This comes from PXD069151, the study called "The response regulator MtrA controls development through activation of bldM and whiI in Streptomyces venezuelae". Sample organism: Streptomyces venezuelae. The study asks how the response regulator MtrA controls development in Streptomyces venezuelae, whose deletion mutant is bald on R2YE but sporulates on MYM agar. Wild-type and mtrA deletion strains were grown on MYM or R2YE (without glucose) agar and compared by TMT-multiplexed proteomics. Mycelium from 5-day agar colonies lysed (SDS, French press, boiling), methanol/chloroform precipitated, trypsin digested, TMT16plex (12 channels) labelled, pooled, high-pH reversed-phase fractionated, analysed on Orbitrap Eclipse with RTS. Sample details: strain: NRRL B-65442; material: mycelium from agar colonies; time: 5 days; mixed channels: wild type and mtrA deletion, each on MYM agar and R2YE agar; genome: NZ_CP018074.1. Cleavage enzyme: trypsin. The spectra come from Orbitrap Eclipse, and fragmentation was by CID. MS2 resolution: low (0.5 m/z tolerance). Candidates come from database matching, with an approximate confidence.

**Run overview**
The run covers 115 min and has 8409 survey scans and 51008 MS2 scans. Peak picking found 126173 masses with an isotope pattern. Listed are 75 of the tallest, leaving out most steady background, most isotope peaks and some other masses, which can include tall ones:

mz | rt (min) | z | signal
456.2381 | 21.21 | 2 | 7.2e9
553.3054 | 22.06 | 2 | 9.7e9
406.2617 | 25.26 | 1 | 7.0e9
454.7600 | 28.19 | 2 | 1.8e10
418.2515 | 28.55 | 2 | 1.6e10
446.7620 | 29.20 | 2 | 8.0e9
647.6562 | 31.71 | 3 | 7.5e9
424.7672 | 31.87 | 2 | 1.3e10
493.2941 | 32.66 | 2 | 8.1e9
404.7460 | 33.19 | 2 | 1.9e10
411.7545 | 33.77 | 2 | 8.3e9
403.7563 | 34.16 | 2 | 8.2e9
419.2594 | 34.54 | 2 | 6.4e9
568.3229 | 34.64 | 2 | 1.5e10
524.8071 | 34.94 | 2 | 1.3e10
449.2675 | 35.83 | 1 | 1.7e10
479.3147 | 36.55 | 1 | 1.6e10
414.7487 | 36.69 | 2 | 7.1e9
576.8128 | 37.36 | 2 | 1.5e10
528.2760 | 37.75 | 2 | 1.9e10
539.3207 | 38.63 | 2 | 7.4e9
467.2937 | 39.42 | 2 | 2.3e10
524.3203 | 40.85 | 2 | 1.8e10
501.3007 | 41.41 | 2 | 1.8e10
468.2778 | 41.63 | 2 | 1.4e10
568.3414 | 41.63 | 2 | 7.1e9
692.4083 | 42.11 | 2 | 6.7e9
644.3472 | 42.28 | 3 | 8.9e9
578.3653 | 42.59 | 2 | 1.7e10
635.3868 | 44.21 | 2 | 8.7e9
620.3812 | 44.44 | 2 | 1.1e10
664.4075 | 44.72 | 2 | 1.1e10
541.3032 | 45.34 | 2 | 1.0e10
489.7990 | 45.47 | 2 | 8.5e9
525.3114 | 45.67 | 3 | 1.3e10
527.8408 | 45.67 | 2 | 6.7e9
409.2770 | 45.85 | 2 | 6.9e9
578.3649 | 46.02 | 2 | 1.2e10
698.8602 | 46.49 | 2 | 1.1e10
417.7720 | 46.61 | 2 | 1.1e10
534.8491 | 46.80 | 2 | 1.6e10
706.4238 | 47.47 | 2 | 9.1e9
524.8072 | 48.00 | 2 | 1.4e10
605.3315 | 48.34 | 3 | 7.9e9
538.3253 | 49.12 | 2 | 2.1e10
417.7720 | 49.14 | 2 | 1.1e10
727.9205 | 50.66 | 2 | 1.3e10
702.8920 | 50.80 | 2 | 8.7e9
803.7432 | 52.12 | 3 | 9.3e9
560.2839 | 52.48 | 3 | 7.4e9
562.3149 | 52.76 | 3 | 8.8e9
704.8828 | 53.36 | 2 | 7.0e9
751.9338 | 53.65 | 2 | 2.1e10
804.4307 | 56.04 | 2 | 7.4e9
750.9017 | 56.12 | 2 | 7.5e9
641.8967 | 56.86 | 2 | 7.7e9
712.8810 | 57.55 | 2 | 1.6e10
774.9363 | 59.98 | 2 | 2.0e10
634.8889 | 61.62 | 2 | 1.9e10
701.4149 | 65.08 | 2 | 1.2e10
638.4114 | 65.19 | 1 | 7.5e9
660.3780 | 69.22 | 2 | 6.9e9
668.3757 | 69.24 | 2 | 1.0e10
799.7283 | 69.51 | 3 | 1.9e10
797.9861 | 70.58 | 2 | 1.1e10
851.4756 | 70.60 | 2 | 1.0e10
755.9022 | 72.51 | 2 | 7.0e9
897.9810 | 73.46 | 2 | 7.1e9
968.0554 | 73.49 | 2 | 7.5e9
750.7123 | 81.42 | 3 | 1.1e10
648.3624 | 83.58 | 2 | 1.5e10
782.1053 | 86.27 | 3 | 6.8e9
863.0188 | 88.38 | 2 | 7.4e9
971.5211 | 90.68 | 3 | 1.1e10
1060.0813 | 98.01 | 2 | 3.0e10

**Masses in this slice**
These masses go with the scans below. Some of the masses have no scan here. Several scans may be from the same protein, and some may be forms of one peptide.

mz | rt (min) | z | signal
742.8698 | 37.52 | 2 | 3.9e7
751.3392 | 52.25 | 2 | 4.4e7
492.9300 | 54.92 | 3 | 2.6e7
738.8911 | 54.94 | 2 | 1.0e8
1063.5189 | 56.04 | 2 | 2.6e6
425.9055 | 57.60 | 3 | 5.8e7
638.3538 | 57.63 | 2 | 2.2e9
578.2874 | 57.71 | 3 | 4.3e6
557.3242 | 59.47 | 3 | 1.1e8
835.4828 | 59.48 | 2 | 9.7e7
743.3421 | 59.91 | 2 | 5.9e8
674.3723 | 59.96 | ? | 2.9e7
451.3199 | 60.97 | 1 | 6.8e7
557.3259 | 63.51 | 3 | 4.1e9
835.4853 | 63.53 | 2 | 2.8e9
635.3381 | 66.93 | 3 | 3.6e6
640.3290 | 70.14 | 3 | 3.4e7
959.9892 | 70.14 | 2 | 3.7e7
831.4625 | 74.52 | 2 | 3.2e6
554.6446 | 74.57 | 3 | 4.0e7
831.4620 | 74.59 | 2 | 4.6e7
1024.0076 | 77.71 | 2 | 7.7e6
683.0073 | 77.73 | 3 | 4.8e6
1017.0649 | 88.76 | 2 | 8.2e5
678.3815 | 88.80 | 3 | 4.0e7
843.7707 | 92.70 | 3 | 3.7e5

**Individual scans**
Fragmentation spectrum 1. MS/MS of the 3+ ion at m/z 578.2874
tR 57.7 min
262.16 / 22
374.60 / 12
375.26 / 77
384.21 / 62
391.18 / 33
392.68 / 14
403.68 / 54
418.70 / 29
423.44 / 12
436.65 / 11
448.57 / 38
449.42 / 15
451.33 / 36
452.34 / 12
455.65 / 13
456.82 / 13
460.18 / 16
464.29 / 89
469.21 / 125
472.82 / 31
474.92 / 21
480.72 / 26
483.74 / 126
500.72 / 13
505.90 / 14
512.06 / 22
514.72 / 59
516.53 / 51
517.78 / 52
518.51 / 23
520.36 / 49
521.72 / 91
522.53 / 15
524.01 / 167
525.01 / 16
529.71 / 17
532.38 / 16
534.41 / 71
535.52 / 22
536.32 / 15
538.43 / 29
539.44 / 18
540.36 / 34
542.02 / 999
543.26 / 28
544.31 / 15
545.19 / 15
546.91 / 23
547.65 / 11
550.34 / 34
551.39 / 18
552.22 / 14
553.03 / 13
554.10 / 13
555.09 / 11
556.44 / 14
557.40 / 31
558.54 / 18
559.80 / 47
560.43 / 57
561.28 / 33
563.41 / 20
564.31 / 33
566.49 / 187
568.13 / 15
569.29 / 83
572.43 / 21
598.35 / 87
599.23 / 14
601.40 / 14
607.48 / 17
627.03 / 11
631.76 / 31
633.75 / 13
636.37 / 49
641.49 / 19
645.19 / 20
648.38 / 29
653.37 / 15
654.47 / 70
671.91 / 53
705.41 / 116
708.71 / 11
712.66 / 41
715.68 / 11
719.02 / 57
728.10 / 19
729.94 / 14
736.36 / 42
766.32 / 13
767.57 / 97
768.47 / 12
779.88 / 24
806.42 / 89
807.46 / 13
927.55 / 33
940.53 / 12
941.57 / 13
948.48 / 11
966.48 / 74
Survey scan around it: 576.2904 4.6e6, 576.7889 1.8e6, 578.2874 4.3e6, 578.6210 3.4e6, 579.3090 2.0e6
Hits: {"[TMTpro]-TFTIC[Carbamidomethyl]TGQEESR": 0.99}
From: Methionine synthase (metH, A0A5P2B8V5)
Ions assigned: 262.16 y2 | 391.18 y3 | 520.36 y4 | 648.38 y5 | 705.41 y6 | 806.42 y7 | 966.48 y8 | 483.74 y8²⁺ | 540.36 y9²⁺ | 654.47 b3 | 767.57 b4 | 927.55 b5 | 464.29 b5²⁺ | 671.91 b9²⁺ | 598.35 b8-H2O²⁺ | 768.47 b4 M+1 | 807.46 y7 M+1

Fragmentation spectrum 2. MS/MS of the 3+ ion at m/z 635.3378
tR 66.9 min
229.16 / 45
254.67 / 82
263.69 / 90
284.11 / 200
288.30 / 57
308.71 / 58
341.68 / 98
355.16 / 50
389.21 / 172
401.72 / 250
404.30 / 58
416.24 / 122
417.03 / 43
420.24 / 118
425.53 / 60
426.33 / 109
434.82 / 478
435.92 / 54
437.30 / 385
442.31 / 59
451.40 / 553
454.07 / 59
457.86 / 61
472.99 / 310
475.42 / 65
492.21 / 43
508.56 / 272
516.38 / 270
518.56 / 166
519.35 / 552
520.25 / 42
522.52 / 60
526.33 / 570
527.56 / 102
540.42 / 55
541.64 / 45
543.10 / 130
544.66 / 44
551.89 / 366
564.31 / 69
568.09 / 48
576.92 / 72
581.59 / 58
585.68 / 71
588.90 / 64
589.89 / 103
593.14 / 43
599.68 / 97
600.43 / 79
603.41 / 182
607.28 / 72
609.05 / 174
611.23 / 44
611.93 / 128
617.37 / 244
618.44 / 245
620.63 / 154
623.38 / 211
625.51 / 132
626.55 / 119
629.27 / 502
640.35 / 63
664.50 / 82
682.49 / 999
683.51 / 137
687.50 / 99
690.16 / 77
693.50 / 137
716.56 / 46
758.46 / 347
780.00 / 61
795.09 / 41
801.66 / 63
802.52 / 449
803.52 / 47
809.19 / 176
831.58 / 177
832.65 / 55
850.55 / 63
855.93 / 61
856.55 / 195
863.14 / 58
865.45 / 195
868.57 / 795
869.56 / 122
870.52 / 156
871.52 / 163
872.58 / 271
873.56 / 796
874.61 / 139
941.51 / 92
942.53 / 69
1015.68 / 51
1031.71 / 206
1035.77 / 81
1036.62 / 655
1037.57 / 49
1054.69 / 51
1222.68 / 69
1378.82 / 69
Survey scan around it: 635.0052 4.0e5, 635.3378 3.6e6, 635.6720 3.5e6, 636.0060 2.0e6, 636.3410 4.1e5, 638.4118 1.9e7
Hits: {"[TMTpro]-DVPADAYWGVHTLR": 0.99}
From: aspartate ammonia-lyase (aspA, A0A5P2B0N5)
Ions assigned: 288.30 y2 | 389.21 y3 | 526.33 y4 | 263.69 y4²⁺ | 625.51 y5 | 682.49 y6 | 868.57 y7 | 434.82 y7²⁺ | 1031.71 y8 | 516.38 y8²⁺ | 551.89 y9²⁺ | 693.50 y12²⁺ | 420.24 b1 | 519.35 b2 | 687.50 b4 | 802.52 b5 | 873.56 b6 | 437.30 b6²⁺ | 1036.62 b7 | 1222.68 b8 | 611.93 b8²⁺ | 640.35 b9²⁺ | 1378.82 b10 | 690.16 b10²⁺ | 758.46 b11²⁺ | 809.19 b12²⁺ | 865.45 b13²⁺ | 664.50 y6-H2O | 850.55 y7-H2O | 543.10 y9-H2O²⁺ | 856.55 b13-H2O²⁺ or b6-NH3 | 629.27 p-H2O³⁺ | 520.25 b2 M+1 | 683.51 y6 M+1 | 803.52 b5 M+1 | 869.56 y7 M+1 | 874.61 b6 M+1 | 1037.57 b7 M+1

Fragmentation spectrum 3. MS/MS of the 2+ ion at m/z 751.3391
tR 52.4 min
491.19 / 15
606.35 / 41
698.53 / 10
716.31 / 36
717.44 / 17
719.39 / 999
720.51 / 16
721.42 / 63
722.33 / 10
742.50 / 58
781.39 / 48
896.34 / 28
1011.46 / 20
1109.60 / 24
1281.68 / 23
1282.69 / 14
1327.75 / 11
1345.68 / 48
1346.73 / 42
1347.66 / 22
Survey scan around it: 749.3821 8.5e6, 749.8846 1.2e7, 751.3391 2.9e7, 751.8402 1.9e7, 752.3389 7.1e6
Hits: {"[TMTpro]-WDDC[Carbamidomethyl]VEM[Oxidation]AR": 0.90}
From: Methionine synthase (metH, A0A5P2B8V5)
Ions assigned: 781.39 y6 | 896.34 y7 | 1011.46 y8 | 606.35 b2 | 721.42 b3 | 1109.60 b6 | 742.50 p-H2O²⁺ | 722.33 b3 M+1

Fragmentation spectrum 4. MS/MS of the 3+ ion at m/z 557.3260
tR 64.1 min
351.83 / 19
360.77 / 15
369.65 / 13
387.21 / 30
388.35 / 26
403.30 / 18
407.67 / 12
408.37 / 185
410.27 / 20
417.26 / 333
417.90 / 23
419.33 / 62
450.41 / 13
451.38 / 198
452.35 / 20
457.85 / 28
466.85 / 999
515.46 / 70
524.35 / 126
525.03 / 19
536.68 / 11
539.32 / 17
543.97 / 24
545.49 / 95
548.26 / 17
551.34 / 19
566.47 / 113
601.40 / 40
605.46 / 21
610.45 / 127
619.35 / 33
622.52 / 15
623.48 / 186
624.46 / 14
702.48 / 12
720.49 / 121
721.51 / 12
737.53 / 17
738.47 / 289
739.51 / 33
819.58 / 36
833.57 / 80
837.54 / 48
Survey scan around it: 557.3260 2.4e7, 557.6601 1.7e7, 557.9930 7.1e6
Hits: {"[TMTpro]-SVQTLVDGDK[TMTpro]": 0.99}
From: Triosephosphate isomerase (tpiA, A0A5P2BBC6)
Ions assigned: 451.38 y1 | 566.47 y2 | 623.48 y3 | 738.47 y4 | 837.54 y5 | 419.33 y5²⁺ | 619.35 b3 | 720.49 b4 | 833.57 b5 | 417.26 b5²⁺ | 466.85 b6²⁺ | 524.35 b7²⁺ | 610.45 b9²⁺ | 605.46 y3-H2O | 819.58 y5-H2O | 410.27 y5-H2O²⁺ | 408.37 b5-H2O²⁺ | 457.85 b6-H2O²⁺ | 515.46 b7-H2O²⁺ | 543.97 b8-H2O²⁺ | 452.35 y1 M+1 | 624.46 y3 M+1 | 721.51 b4 M+1 | 739.51 y4 M+1

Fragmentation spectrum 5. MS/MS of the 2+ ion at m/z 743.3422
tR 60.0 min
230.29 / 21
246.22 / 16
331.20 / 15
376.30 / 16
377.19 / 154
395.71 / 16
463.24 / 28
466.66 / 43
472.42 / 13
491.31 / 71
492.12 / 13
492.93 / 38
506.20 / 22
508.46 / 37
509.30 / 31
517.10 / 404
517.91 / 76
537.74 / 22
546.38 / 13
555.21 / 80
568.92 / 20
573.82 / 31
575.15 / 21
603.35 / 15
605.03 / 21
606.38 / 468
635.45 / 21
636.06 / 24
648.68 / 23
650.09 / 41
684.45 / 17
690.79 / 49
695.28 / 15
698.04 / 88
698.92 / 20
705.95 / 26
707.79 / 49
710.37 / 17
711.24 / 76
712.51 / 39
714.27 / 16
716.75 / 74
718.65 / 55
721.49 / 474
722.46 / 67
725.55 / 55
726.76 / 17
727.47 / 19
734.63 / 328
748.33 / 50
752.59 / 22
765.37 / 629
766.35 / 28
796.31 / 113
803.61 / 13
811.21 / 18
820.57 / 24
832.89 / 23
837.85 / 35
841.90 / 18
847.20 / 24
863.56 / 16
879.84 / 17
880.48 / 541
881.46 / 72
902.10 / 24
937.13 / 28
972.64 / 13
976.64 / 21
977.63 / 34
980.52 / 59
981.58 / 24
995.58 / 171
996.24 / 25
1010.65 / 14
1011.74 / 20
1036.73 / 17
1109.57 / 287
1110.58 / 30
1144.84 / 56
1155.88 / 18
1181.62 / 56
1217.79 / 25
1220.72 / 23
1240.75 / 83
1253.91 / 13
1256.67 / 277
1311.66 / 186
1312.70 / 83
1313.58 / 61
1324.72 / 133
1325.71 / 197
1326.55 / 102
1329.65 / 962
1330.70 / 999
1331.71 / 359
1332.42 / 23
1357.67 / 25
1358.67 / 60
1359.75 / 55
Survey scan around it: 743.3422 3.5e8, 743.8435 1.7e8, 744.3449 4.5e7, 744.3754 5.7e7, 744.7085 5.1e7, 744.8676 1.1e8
Compared with scan 3, this peptide measures about 15.99 Da lighter. Recurring here: that scan's b2, b3 and b6. Shifted by that mass: that scan's y6 to 765.37, y7 to 880.48, y8 to 995.58.
Hits: {"[TMTpro]-WDDC[Carbamidomethyl]VEMAR": 0.99}
From: Methionine synthase (metH, A0A5P2B8V5)
Ions assigned: 246.22 y2 | 377.19 y3 | 765.37 y6 | 880.48 y7 | 995.58 y8 | 491.31 b1 | 606.38 b2 | 721.49 b3 | 881.46 b4 | 980.52 b5 | 1109.57 b6 | 1240.75 b7 | 1311.66 b8 | 748.33 y6-NH3 | 734.63 p-H2O²⁺ | 492.12 b1 M+1 | 722.46 b3 M+1 | 766.35 y6 M+1 | 981.58 b5 M+1 | 1110.58 b6 M+1 | 1312.70 b8 M+1

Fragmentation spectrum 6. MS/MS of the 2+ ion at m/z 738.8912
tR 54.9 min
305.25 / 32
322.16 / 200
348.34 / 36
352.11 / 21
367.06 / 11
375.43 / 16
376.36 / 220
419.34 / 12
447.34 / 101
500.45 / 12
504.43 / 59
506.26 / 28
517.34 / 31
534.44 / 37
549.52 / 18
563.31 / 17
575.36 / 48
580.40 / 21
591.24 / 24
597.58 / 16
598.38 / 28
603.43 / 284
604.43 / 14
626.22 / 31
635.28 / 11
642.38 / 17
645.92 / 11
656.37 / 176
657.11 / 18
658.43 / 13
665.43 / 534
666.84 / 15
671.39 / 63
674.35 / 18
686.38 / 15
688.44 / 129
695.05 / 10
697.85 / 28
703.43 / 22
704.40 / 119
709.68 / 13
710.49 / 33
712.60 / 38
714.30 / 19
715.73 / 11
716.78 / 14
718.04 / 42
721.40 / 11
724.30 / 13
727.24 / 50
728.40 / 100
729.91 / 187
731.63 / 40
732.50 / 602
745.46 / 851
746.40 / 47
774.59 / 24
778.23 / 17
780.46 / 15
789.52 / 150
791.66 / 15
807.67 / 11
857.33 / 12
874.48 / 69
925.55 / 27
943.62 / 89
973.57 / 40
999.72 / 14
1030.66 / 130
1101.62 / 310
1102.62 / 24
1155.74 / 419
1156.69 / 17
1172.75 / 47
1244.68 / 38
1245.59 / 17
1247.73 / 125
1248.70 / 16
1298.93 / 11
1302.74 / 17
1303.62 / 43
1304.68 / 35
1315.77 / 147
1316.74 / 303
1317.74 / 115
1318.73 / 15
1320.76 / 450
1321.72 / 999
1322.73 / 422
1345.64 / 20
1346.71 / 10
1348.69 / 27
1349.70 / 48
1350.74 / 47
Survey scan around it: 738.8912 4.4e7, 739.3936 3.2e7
Hits: {"[TMTpro]-AAGVEGPGPDRF": 0.99}
From: Histidine ammonia-lyase (hutH, A0A5P2APD9)
Ions assigned: 322.16 y2 | 534.44 y4 | 591.24 y5 | 688.44 y6 | 745.46 y7 | 874.48 y8 | 973.57 y9 | 1030.66 y10 | 1101.62 y11 | 376.36 b1 | 447.34 b2 | 504.43 b3 | 603.43 b4 | 732.50 b5 | 789.52 b6 | 943.62 b8 | 1155.74 b10 | 656.37 b11²⁺ | 305.25 y2-NH3 | 517.34 y4-NH3 | 671.39 y6-NH3 | 728.40 y7-NH3 | 925.55 b8-H2O | 348.34 a1 | 704.40 a5 | 729.91 p-H2O²⁺ | 604.43 b4 M+1 | 746.40 y7 M+1 | 1102.62 y11 M+1 | 1156.69 b10 M+1

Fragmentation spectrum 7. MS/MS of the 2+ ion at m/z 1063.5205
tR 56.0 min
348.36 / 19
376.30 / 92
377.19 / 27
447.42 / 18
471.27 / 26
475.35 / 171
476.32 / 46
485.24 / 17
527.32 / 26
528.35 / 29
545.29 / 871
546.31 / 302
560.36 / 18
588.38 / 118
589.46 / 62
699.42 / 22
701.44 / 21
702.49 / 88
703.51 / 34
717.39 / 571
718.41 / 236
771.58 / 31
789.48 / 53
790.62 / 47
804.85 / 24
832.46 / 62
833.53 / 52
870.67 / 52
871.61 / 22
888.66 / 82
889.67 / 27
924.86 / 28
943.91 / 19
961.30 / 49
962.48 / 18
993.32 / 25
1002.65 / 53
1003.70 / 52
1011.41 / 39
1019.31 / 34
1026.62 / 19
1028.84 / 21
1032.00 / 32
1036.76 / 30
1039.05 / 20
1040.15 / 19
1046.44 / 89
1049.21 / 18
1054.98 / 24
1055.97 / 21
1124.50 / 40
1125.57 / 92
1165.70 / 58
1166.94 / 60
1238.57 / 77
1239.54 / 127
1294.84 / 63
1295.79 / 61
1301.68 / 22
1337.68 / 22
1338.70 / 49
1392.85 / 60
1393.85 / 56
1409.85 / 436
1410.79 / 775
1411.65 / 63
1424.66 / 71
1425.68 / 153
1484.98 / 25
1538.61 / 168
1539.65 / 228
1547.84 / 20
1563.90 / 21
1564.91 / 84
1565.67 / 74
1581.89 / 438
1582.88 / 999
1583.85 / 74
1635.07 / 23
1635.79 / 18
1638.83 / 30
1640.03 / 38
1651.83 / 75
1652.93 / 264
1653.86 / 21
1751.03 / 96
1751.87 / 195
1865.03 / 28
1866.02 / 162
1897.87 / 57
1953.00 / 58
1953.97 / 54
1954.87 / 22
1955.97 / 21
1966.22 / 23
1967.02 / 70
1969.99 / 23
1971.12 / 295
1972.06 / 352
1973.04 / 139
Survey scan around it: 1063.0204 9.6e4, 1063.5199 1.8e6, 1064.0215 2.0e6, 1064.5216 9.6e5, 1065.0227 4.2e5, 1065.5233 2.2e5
Hits: {"[TMTpro]-AVINSVNYEDGDGPESR": 0.99}
From: Methionine synthase (metH, A0A5P2B8V5)
Ions assigned: 545.29 y5 | 717.39 y7 | 832.46 y8 | 1124.50 y10 | 1238.57 y11 | 1337.68 y12 | 1424.66 y13 | 1538.61 y14 | 1651.83 y15 | 1751.03 y16 | 376.30 b1 | 475.35 b2 | 588.38 b3 | 702.49 b4 | 789.48 b5 | 888.66 b6 | 1002.65 b7 | 1165.70 b8 | 1294.84 b9 | 1409.85 b10 | 1581.89 b12 | 1638.83 b13 | 1865.03 b15 | 471.27 y4-NH3 | 527.32 y5-H2O | 528.35 y5-NH3 | 699.42 y7-H2O | 771.58 b5-H2O | 870.67 b6-H2O | 1392.85 b10-NH3 | 1563.90 b12-H2O | 1564.91 b12-NH3 | 348.36 a1 | 447.42 a2 | 560.36 a3 | 377.19 b1 M+1 | 476.32 b2 M+1 | 546.31 y5 M+1 | 703.51 b4 M+1 | 718.41 y7 M+1 | 889.67 b6 M+1 | 1295.79 b9 M+1 | 1393.85 b10-NH3 M+1

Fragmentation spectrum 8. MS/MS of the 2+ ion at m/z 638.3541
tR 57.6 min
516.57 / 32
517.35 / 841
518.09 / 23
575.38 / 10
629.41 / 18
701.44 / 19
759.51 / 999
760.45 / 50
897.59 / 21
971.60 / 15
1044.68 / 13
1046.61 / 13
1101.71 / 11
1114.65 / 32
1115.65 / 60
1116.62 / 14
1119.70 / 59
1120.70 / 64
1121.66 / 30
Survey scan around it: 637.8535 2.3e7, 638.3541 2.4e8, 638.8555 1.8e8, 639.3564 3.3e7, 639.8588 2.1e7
Hits: {"[TMTpro]-PDPSPVFGR": 0.85}
From: SAM-dependent methyltransferase (DEJ46_29370, A0A5P2AYF9)
Ions assigned: 759.51 y7 | 517.35 b2 | 701.44 b4 | 897.59 b6 | 1044.68 b7 | 1101.71 b8 | 760.45 y7 M+1

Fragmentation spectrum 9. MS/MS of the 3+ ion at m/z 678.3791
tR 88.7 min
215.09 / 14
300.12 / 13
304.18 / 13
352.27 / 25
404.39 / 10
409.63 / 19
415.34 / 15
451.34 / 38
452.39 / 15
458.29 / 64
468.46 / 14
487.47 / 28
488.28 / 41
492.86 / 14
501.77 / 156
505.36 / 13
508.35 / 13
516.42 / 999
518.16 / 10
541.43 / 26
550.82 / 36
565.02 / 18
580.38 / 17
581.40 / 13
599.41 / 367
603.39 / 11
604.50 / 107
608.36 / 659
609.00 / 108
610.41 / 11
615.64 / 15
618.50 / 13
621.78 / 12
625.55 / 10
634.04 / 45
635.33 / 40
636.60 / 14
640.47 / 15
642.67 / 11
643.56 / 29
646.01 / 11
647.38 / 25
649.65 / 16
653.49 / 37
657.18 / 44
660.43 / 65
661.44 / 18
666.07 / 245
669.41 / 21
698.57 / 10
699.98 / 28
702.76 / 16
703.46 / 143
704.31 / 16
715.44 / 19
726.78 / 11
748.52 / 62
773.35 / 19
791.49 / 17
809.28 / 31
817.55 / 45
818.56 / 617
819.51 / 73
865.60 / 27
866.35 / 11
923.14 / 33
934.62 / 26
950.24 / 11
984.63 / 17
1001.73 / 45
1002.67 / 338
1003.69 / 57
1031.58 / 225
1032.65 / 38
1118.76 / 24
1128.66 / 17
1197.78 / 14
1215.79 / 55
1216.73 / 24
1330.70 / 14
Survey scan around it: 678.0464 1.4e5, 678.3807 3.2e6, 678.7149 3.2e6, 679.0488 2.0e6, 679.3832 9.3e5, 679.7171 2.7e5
Hits: {"[TMTpro]-VTVVDPSPN[Deamidated]ALFALER": 0.95}
From: SAM-dependent methyltransferase (DEJ46_29370, A0A5P2AYF9)
Ions assigned: 488.28 y4 | 635.33 y5 | 748.52 y6 | 934.62 y8 | 1031.58 y9 | 516.42 y9²⁺ | 1118.76 y10 | 1215.79 y11 | 666.07 y12²⁺ | 604.50 b3 | 703.46 b4 | 818.56 b5 | 1002.67 b7 | 501.77 b7²⁺ | 643.56 b10²⁺ | 699.98 b11²⁺ | 865.60 b14²⁺ | 487.47 b2-H2O | 541.43 b8-H2O²⁺ | 704.31 b4 M+1 | 1003.69 b7 M+1 | 1032.65 y9 M+1 | 1216.73 y11 M+1

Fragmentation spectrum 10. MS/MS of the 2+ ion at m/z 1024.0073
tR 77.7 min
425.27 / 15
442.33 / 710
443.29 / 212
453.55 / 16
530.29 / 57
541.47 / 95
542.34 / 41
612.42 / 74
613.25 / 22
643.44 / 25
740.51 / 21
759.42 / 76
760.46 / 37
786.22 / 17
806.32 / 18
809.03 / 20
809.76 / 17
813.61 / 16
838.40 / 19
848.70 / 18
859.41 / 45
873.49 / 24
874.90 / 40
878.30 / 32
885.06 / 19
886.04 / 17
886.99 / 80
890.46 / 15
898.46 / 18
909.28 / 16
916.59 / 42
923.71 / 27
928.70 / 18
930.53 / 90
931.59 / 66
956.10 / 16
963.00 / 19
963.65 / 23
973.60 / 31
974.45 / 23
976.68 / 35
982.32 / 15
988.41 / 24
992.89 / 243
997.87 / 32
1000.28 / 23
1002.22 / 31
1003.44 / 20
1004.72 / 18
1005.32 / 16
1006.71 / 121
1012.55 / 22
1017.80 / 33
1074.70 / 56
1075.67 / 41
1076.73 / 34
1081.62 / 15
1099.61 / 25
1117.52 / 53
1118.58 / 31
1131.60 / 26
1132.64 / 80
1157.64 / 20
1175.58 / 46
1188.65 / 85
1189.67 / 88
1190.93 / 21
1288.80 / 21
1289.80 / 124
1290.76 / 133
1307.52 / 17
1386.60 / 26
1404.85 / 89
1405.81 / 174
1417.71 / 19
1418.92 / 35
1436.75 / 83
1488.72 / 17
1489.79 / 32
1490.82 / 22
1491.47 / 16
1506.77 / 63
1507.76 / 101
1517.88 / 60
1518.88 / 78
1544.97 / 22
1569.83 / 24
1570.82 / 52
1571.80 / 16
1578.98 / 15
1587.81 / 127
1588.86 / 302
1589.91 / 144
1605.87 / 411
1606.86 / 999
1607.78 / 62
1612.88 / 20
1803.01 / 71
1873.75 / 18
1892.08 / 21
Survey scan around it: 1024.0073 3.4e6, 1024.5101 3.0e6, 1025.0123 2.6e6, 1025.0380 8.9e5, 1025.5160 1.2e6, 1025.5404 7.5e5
Hits: {"DSLDVLDTGGGSGNFAVPVAR": 0.99}
From: SAM-dependent methyltransferase (DEJ46_29370, A0A5P2AYF9)
Ions assigned: 442.33 y4 | 541.47 y5 | 612.42 y6 | 873.49 y8 | 930.53 y9 | 1074.70 y11 | 1131.60 y12 | 1188.65 y13 | 1289.80 y14 | 1404.85 y15 | 1517.88 y16 | 809.03 y17²⁺ | 530.29 b5 | 643.44 b6 | 859.41 b8 | 916.59 b9 | 973.60 b10 | 1117.52 b12 | 1288.80 b14 | 1506.77 b16 | 1605.87 b17 | 1386.60 y15-H2O | 740.51 b7-H2O | 1012.55 b11-H2O | 1099.61 b12-H2O | 1489.79 b16-NH3 | 1587.81 b17-H2O | 1588.86 b17-NH3 | 443.29 y4 M+1 | 542.34 y5 M+1 | 613.25 y6 M+1 | 931.59 y9 M+1 | 974.45 b10 M+1 | 1075.67 y11 M+1 | 1118.58 b12 M+1 | 1490.82 b16-NH3 M+1 | 1589.91 b17-NH3 M+1

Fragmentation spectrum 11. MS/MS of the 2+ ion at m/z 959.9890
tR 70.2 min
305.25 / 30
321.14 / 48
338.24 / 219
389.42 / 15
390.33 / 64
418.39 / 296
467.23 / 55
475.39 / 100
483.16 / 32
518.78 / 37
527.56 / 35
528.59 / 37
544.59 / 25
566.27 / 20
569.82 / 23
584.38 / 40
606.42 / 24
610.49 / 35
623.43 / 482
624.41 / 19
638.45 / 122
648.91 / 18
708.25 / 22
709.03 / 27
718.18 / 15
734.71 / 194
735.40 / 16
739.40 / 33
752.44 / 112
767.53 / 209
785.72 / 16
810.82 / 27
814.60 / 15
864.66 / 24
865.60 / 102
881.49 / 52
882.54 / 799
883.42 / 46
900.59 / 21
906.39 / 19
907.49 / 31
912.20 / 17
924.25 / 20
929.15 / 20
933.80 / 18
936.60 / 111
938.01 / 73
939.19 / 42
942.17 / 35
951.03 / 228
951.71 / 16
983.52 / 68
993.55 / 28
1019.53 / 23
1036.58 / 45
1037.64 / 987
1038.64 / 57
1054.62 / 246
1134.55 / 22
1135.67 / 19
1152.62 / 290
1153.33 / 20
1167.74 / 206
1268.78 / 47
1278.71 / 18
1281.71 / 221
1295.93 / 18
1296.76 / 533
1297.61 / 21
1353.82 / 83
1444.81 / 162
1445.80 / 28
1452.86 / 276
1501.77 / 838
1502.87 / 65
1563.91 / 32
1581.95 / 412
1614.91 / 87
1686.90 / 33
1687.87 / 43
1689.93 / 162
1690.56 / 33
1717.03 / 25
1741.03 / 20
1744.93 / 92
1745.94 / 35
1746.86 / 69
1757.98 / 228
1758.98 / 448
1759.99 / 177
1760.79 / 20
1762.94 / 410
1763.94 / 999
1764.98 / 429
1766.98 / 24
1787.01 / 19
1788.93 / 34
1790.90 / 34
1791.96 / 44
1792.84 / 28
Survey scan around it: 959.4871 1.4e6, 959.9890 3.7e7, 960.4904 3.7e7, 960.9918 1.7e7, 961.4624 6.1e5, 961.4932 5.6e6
Hits: {"[TMTpro]-LGYEDTALEGVEYR": 0.99}
From: B/F/G family RNA polymerase sigma-70 factor (DEJ46_19080, A0A5P2B259)
Ions assigned: 338.24 y2 | 467.23 y3 | 566.27 y4 | 623.43 y5 | 752.44 y6 | 865.60 y7 | 936.60 y8 | 1037.64 y9 | 1152.62 y10 | 1281.71 y11 | 1444.81 y12 | 1501.77 y13 | 418.39 b1 | 475.39 b2 | 638.45 b3 | 767.53 b4 | 882.54 b5 | 983.52 b6 | 1054.62 b7 | 1167.74 b8 | 1296.76 b9 | 1353.82 b10 | 1452.86 b11 | 1581.95 b12 | 1744.93 b13 | 606.42 y5-NH3 | 735.40 y6-NH3 | 1019.53 y9-H2O | 1134.55 y10-H2O | 864.66 b5-H2O | 1036.58 b7-H2O | 1278.71 b9-H2O | 1563.91 b12-H2O | 390.33 a1 | 610.49 a3 | 1268.78 a9 | 1717.03 a13 | 951.03 p-H2O²⁺ | 624.41 y5 M+1 | 883.42 b5 M+1 | 1038.64 y9 M+1 | 1297.61 b9 M+1 | 1445.80 y12 M+1 | 1502.87 y13 M+1 | 1745.94 b13 M+1

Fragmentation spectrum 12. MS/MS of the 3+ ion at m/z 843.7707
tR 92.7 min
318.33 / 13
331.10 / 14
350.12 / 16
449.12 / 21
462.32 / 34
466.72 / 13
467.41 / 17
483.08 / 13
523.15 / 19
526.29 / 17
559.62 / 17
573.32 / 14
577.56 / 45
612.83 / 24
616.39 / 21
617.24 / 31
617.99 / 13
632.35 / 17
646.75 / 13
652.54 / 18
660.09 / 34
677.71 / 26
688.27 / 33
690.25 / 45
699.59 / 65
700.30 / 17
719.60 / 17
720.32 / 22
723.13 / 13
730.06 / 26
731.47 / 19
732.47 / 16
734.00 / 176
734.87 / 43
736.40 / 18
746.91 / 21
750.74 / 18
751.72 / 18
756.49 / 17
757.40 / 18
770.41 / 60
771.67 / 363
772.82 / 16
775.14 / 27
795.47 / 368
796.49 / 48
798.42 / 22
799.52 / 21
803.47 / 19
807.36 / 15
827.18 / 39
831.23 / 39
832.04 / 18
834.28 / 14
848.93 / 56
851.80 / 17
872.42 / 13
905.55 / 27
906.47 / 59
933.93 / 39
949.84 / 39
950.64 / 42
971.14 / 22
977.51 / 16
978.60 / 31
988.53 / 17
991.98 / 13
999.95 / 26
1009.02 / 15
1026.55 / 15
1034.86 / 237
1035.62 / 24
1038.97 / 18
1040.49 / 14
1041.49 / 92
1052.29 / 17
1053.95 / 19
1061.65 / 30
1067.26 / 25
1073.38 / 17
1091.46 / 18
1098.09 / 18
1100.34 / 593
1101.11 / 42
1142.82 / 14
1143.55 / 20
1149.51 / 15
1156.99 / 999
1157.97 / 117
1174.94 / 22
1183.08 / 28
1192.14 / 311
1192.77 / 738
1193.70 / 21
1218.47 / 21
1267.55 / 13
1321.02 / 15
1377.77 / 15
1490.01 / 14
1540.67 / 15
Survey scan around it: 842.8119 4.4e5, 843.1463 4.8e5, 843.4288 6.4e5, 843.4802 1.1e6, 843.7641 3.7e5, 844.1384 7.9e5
Hits: {"[TMTpro]-SHGLPPFLAEDAGVDSGLMIAQ": 0.99}
From: Histidine ammonia-lyase (hutH, A0A5P2APD9)
Ions assigned: 462.32 y4 | 1061.65 y11 | 699.59 b4 | 577.56 b8²⁺ | 677.71 b10²⁺ | 949.84 b16²⁺ | 1034.86 b18²⁺ | 1100.34 b19²⁺ | 1156.99 b20²⁺ | 1192.14 b21²⁺

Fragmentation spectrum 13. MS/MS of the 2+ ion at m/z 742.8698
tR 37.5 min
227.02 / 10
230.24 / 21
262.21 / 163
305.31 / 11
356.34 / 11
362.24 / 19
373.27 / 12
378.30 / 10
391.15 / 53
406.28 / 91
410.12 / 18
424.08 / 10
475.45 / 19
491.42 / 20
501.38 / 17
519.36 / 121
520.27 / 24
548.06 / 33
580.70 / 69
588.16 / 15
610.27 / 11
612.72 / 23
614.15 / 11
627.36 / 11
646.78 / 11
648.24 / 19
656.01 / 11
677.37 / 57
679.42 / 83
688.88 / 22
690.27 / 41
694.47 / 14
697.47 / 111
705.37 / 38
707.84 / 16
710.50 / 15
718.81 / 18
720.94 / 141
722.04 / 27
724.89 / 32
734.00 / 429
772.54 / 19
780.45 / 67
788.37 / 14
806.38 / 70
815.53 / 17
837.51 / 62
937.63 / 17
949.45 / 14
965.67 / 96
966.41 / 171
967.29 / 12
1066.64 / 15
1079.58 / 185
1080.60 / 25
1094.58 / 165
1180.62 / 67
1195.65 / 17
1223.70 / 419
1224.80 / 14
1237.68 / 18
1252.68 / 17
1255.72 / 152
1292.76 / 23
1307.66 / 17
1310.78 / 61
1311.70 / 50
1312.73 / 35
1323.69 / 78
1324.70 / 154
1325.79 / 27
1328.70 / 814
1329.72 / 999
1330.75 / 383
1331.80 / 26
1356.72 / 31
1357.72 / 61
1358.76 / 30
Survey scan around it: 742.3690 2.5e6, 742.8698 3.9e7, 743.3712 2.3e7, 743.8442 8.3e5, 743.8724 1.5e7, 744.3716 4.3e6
Compared with scan 1, the neutral mass is about 248.12 Da lighter. Recurring here: that scan's y2, y3, y4, y6, y7 and y8. Moved by the same mass: scan 1's b3 to 406.28 (b1 here), b4 to 519.36 (b2 here), b5 to 679.42 (b3 here).
Hits: {"[TMTpro]-TIC[Carbamidomethyl]TGQEESR": 0.99}
From: Methionine synthase (metH, A0A5P2B8V5)
Ions assigned: 262.21 y2 | 391.15 y3 | 520.27 y4 | 705.37 y6 | 806.38 y7 | 966.41 y8 | 1079.58 y9 | 406.28 b1 | 519.36 b2 | 679.42 b3 | 780.45 b4 | 837.51 b5 | 965.67 b6 | 1094.58 b7 | 1223.70 b8 | 1310.78 b9 | 1292.76 b9-H2O | 734.00 p-H2O²⁺ | 967.29 y8 M+1 | 1080.60 y9 M+1 | 1224.80 b8 M+1 | 1311.70 b9 M+1

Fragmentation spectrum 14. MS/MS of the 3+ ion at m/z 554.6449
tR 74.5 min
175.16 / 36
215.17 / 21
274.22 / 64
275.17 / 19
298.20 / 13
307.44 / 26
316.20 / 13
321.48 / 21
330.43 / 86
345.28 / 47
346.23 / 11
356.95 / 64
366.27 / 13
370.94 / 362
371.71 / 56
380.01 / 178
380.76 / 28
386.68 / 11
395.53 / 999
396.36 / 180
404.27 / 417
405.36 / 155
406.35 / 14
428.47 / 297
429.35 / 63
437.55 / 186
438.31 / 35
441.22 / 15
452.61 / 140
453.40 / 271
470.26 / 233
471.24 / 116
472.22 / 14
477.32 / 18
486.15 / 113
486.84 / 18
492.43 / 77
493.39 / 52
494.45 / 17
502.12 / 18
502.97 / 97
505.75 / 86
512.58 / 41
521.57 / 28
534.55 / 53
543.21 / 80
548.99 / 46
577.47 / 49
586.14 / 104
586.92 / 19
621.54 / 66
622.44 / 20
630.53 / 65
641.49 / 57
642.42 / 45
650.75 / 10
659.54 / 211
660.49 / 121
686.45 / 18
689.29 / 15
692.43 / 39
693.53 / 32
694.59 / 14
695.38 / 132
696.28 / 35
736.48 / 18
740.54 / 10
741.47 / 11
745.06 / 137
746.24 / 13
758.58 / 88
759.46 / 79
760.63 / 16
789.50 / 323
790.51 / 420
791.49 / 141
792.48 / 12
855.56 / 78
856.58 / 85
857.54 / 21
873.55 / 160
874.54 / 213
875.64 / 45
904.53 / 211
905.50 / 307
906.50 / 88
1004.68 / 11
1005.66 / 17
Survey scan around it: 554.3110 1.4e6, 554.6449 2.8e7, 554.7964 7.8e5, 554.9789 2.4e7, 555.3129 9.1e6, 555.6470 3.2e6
Hits: {"[TMTpro]-VPGTVDPAEFAVR": 0.99}
From: Probable bifunctional transcriptional activator/DNA repair enzyme AlkA (DEJ46_07650, A0A5P2AN22)
Ions assigned: 175.16 y1 | 274.22 y2 | 345.28 y3 | 492.43 y4 | 692.43 y6 | 789.50 y7 | 395.53 y7²⁺ | 904.53 y8 | 452.61 y8²⁺ | 404.27 b1 | 330.43 b4²⁺ | 758.58 b5 | 380.01 b5²⁺ | 873.55 b6 | 437.55 b6²⁺ | 486.15 b7²⁺ | 521.57 b8²⁺ | 586.14 b9²⁺ | 641.49 b4-H2O | 855.56 b6-H2O | 428.47 b6-H2O²⁺ | 659.54 b4 or b10²⁺ | 405.36 b1 M+1

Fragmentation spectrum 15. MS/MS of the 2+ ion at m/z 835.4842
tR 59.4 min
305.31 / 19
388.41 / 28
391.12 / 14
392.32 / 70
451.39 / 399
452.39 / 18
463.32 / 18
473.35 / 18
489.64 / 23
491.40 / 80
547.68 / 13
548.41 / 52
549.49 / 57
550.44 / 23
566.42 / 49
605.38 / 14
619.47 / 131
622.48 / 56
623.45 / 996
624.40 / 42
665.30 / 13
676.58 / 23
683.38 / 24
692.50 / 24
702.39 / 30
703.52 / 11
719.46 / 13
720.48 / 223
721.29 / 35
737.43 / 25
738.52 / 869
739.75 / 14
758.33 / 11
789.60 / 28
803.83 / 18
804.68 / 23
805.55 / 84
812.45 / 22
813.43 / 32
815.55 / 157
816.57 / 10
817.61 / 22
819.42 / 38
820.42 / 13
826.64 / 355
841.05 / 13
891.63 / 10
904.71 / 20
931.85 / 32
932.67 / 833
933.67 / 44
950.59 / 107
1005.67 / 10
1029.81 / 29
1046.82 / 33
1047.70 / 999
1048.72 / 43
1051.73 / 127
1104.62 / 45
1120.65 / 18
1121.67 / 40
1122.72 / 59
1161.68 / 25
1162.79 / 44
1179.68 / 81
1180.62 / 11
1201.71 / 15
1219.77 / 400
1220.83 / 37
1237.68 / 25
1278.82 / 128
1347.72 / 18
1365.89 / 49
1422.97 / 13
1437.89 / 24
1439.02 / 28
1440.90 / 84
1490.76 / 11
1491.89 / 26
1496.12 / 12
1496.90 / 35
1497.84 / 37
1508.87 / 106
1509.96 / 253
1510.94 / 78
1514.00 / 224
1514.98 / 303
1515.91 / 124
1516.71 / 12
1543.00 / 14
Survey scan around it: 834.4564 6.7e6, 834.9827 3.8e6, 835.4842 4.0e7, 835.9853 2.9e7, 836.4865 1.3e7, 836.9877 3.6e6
Same neutral mass as scan 4, in a different charge state, but 5 min earlier. The peaks in common include scan 4's b3, b4, y1, y2, y3 and y4.
Hits: {"[TMTpro]-SVQTLVDGDK[TMTpro]": 0.99}
From: Triosephosphate isomerase (tpiA, A0A5P2BBC6)
Ions assigned: 451.39 y1 | 566.42 y2 | 623.45 y3 | 738.52 y4 | 950.59 y6 | 1051.73 y7 | 1179.68 y8 | 1278.82 y9 | 392.32 b1 | 491.40 b2 | 619.47 b3 | 720.48 b4 | 932.67 b6 | 1047.70 b7 | 1104.62 b8 | 1219.77 b9 | 548.41 y2-H2O | 549.49 y2-NH3 | 1161.68 y8-H2O | 1162.79 y8-NH3 | 702.39 b4-H2O | 815.55 b5-H2O | 1029.81 b7-H2O | 1201.71 b9-H2O | 692.50 a4 | 805.55 a5 | 904.71 a6 | 826.64 p-H2O²⁺ | 452.39 y1 M+1 | 550.44 y2-NH3 M+1 | 624.40 y3 M+1 | 721.29 b4 M+1 | 1048.72 b7 M+1 | 1180.62 y8 M+1 | 1220.83 b9 M+1

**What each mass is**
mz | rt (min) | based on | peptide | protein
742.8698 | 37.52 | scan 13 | [TMTpro]-TIC[Carbamidomethyl]TGQEESR | metH
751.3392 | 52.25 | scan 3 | [TMTpro]-WDDC[Carbamidomethyl]VEM[Oxidation]AR | metH
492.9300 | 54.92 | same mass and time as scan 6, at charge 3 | [TMTpro]-AAGVEGPGPDRF | hutH
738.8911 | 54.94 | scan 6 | [TMTpro]-AAGVEGPGPDRF | hutH
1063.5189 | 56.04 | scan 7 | [TMTpro]-AVINSVNYEDGDGPESR | metH
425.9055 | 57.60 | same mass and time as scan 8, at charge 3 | [TMTpro]-PDPSPVFGR | SAM-dependent methyltransferase (A0A5P2AYF9)
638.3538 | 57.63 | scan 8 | [TMTpro]-PDPSPVFGR | SAM-dependent methyltransferase (A0A5P2AYF9)
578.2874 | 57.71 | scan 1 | [TMTpro]-TFTIC[Carbamidomethyl]TGQEESR | metH
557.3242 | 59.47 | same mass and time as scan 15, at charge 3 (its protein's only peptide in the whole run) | [TMTpro]-SVQTLVDGDK[TMTpro] | tpiA (rests on one peptide)
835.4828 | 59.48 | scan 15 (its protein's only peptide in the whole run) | [TMTpro]-SVQTLVDGDK[TMTpro] | tpiA (rests on one peptide)
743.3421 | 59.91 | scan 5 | [TMTpro]-WDDC[Carbamidomethyl]VEMAR | metH
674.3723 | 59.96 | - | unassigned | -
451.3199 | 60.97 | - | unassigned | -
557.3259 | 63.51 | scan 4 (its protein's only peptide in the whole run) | [TMTpro]-SVQTLVDGDK[TMTpro] | tpiA (rests on one peptide)
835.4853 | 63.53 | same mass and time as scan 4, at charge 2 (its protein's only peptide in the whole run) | [TMTpro]-SVQTLVDGDK[TMTpro] | tpiA (rests on one peptide)
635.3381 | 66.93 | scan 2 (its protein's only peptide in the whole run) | [TMTpro]-DVPADAYWGVHTLR | aspA (rests on one peptide)
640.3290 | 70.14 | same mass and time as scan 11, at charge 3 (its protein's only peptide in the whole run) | [TMTpro]-LGYEDTALEGVEYR | B/F/G family RNA polymerase sigma-70 factor (A0A5P2B259) (rests on one peptide)
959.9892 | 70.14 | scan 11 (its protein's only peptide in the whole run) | [TMTpro]-LGYEDTALEGVEYR | B/F/G family RNA polymerase sigma-70 factor (A0A5P2B259) (rests on one peptide)
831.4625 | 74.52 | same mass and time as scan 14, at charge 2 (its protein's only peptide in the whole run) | [TMTpro]-VPGTVDPAEFAVR | Probable bifunctional transcriptional activator/DNA repair enzyme AlkA (A0A5P2AN22) (rests on one peptide)
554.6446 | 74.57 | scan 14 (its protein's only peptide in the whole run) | [TMTpro]-VPGTVDPAEFAVR | Probable bifunctional transcriptional activator/DNA repair enzyme AlkA (A0A5P2AN22) (rests on one peptide)
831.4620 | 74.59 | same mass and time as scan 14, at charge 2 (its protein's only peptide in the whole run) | [TMTpro]-VPGTVDPAEFAVR | Probable bifunctional transcriptional activator/DNA repair enzyme AlkA (A0A5P2AN22) (rests on one peptide)
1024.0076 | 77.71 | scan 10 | DSLDVLDTGGGSGNFAVPVAR | SAM-dependent methyltransferase (A0A5P2AYF9)
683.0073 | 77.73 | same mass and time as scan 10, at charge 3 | DSLDVLDTGGGSGNFAVPVAR | SAM-dependent methyltransferase (A0A5P2AYF9)
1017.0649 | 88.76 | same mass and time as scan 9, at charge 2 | [TMTpro]-VTVVDPSPN[Deamidated]ALFALER | SAM-dependent methyltransferase (A0A5P2AYF9)
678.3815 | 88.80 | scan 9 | [TMTpro]-VTVVDPSPN[Deamidated]ALFALER | SAM-dependent methyltransferase (A0A5P2AYF9)
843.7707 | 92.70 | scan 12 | [TMTpro]-SHGLPPFLAEDAGVDSGLMIAQ | hutH

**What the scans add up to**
- Scans 1, 3, 5, 7 and 13: 4 peptides of Methionine synthase (metH, A0A5P2B8V5). These scans cover residues 380-388, 449-465 and 525-536 of its 1177 residues.
- Scans 6 and 12: 2 peptides of Histidine ammonia-lyase (hutH, A0A5P2APD9). These scans cover residues 369-390 and 475-486 of its 515 residues.
- Scans 8, 9 and 10: 3 peptides of SAM-dependent methyltransferase (DEJ46_29370, A0A5P2AYF9). These scans cover residues 2-10, 44-64 and 69-84 of its 262 residues.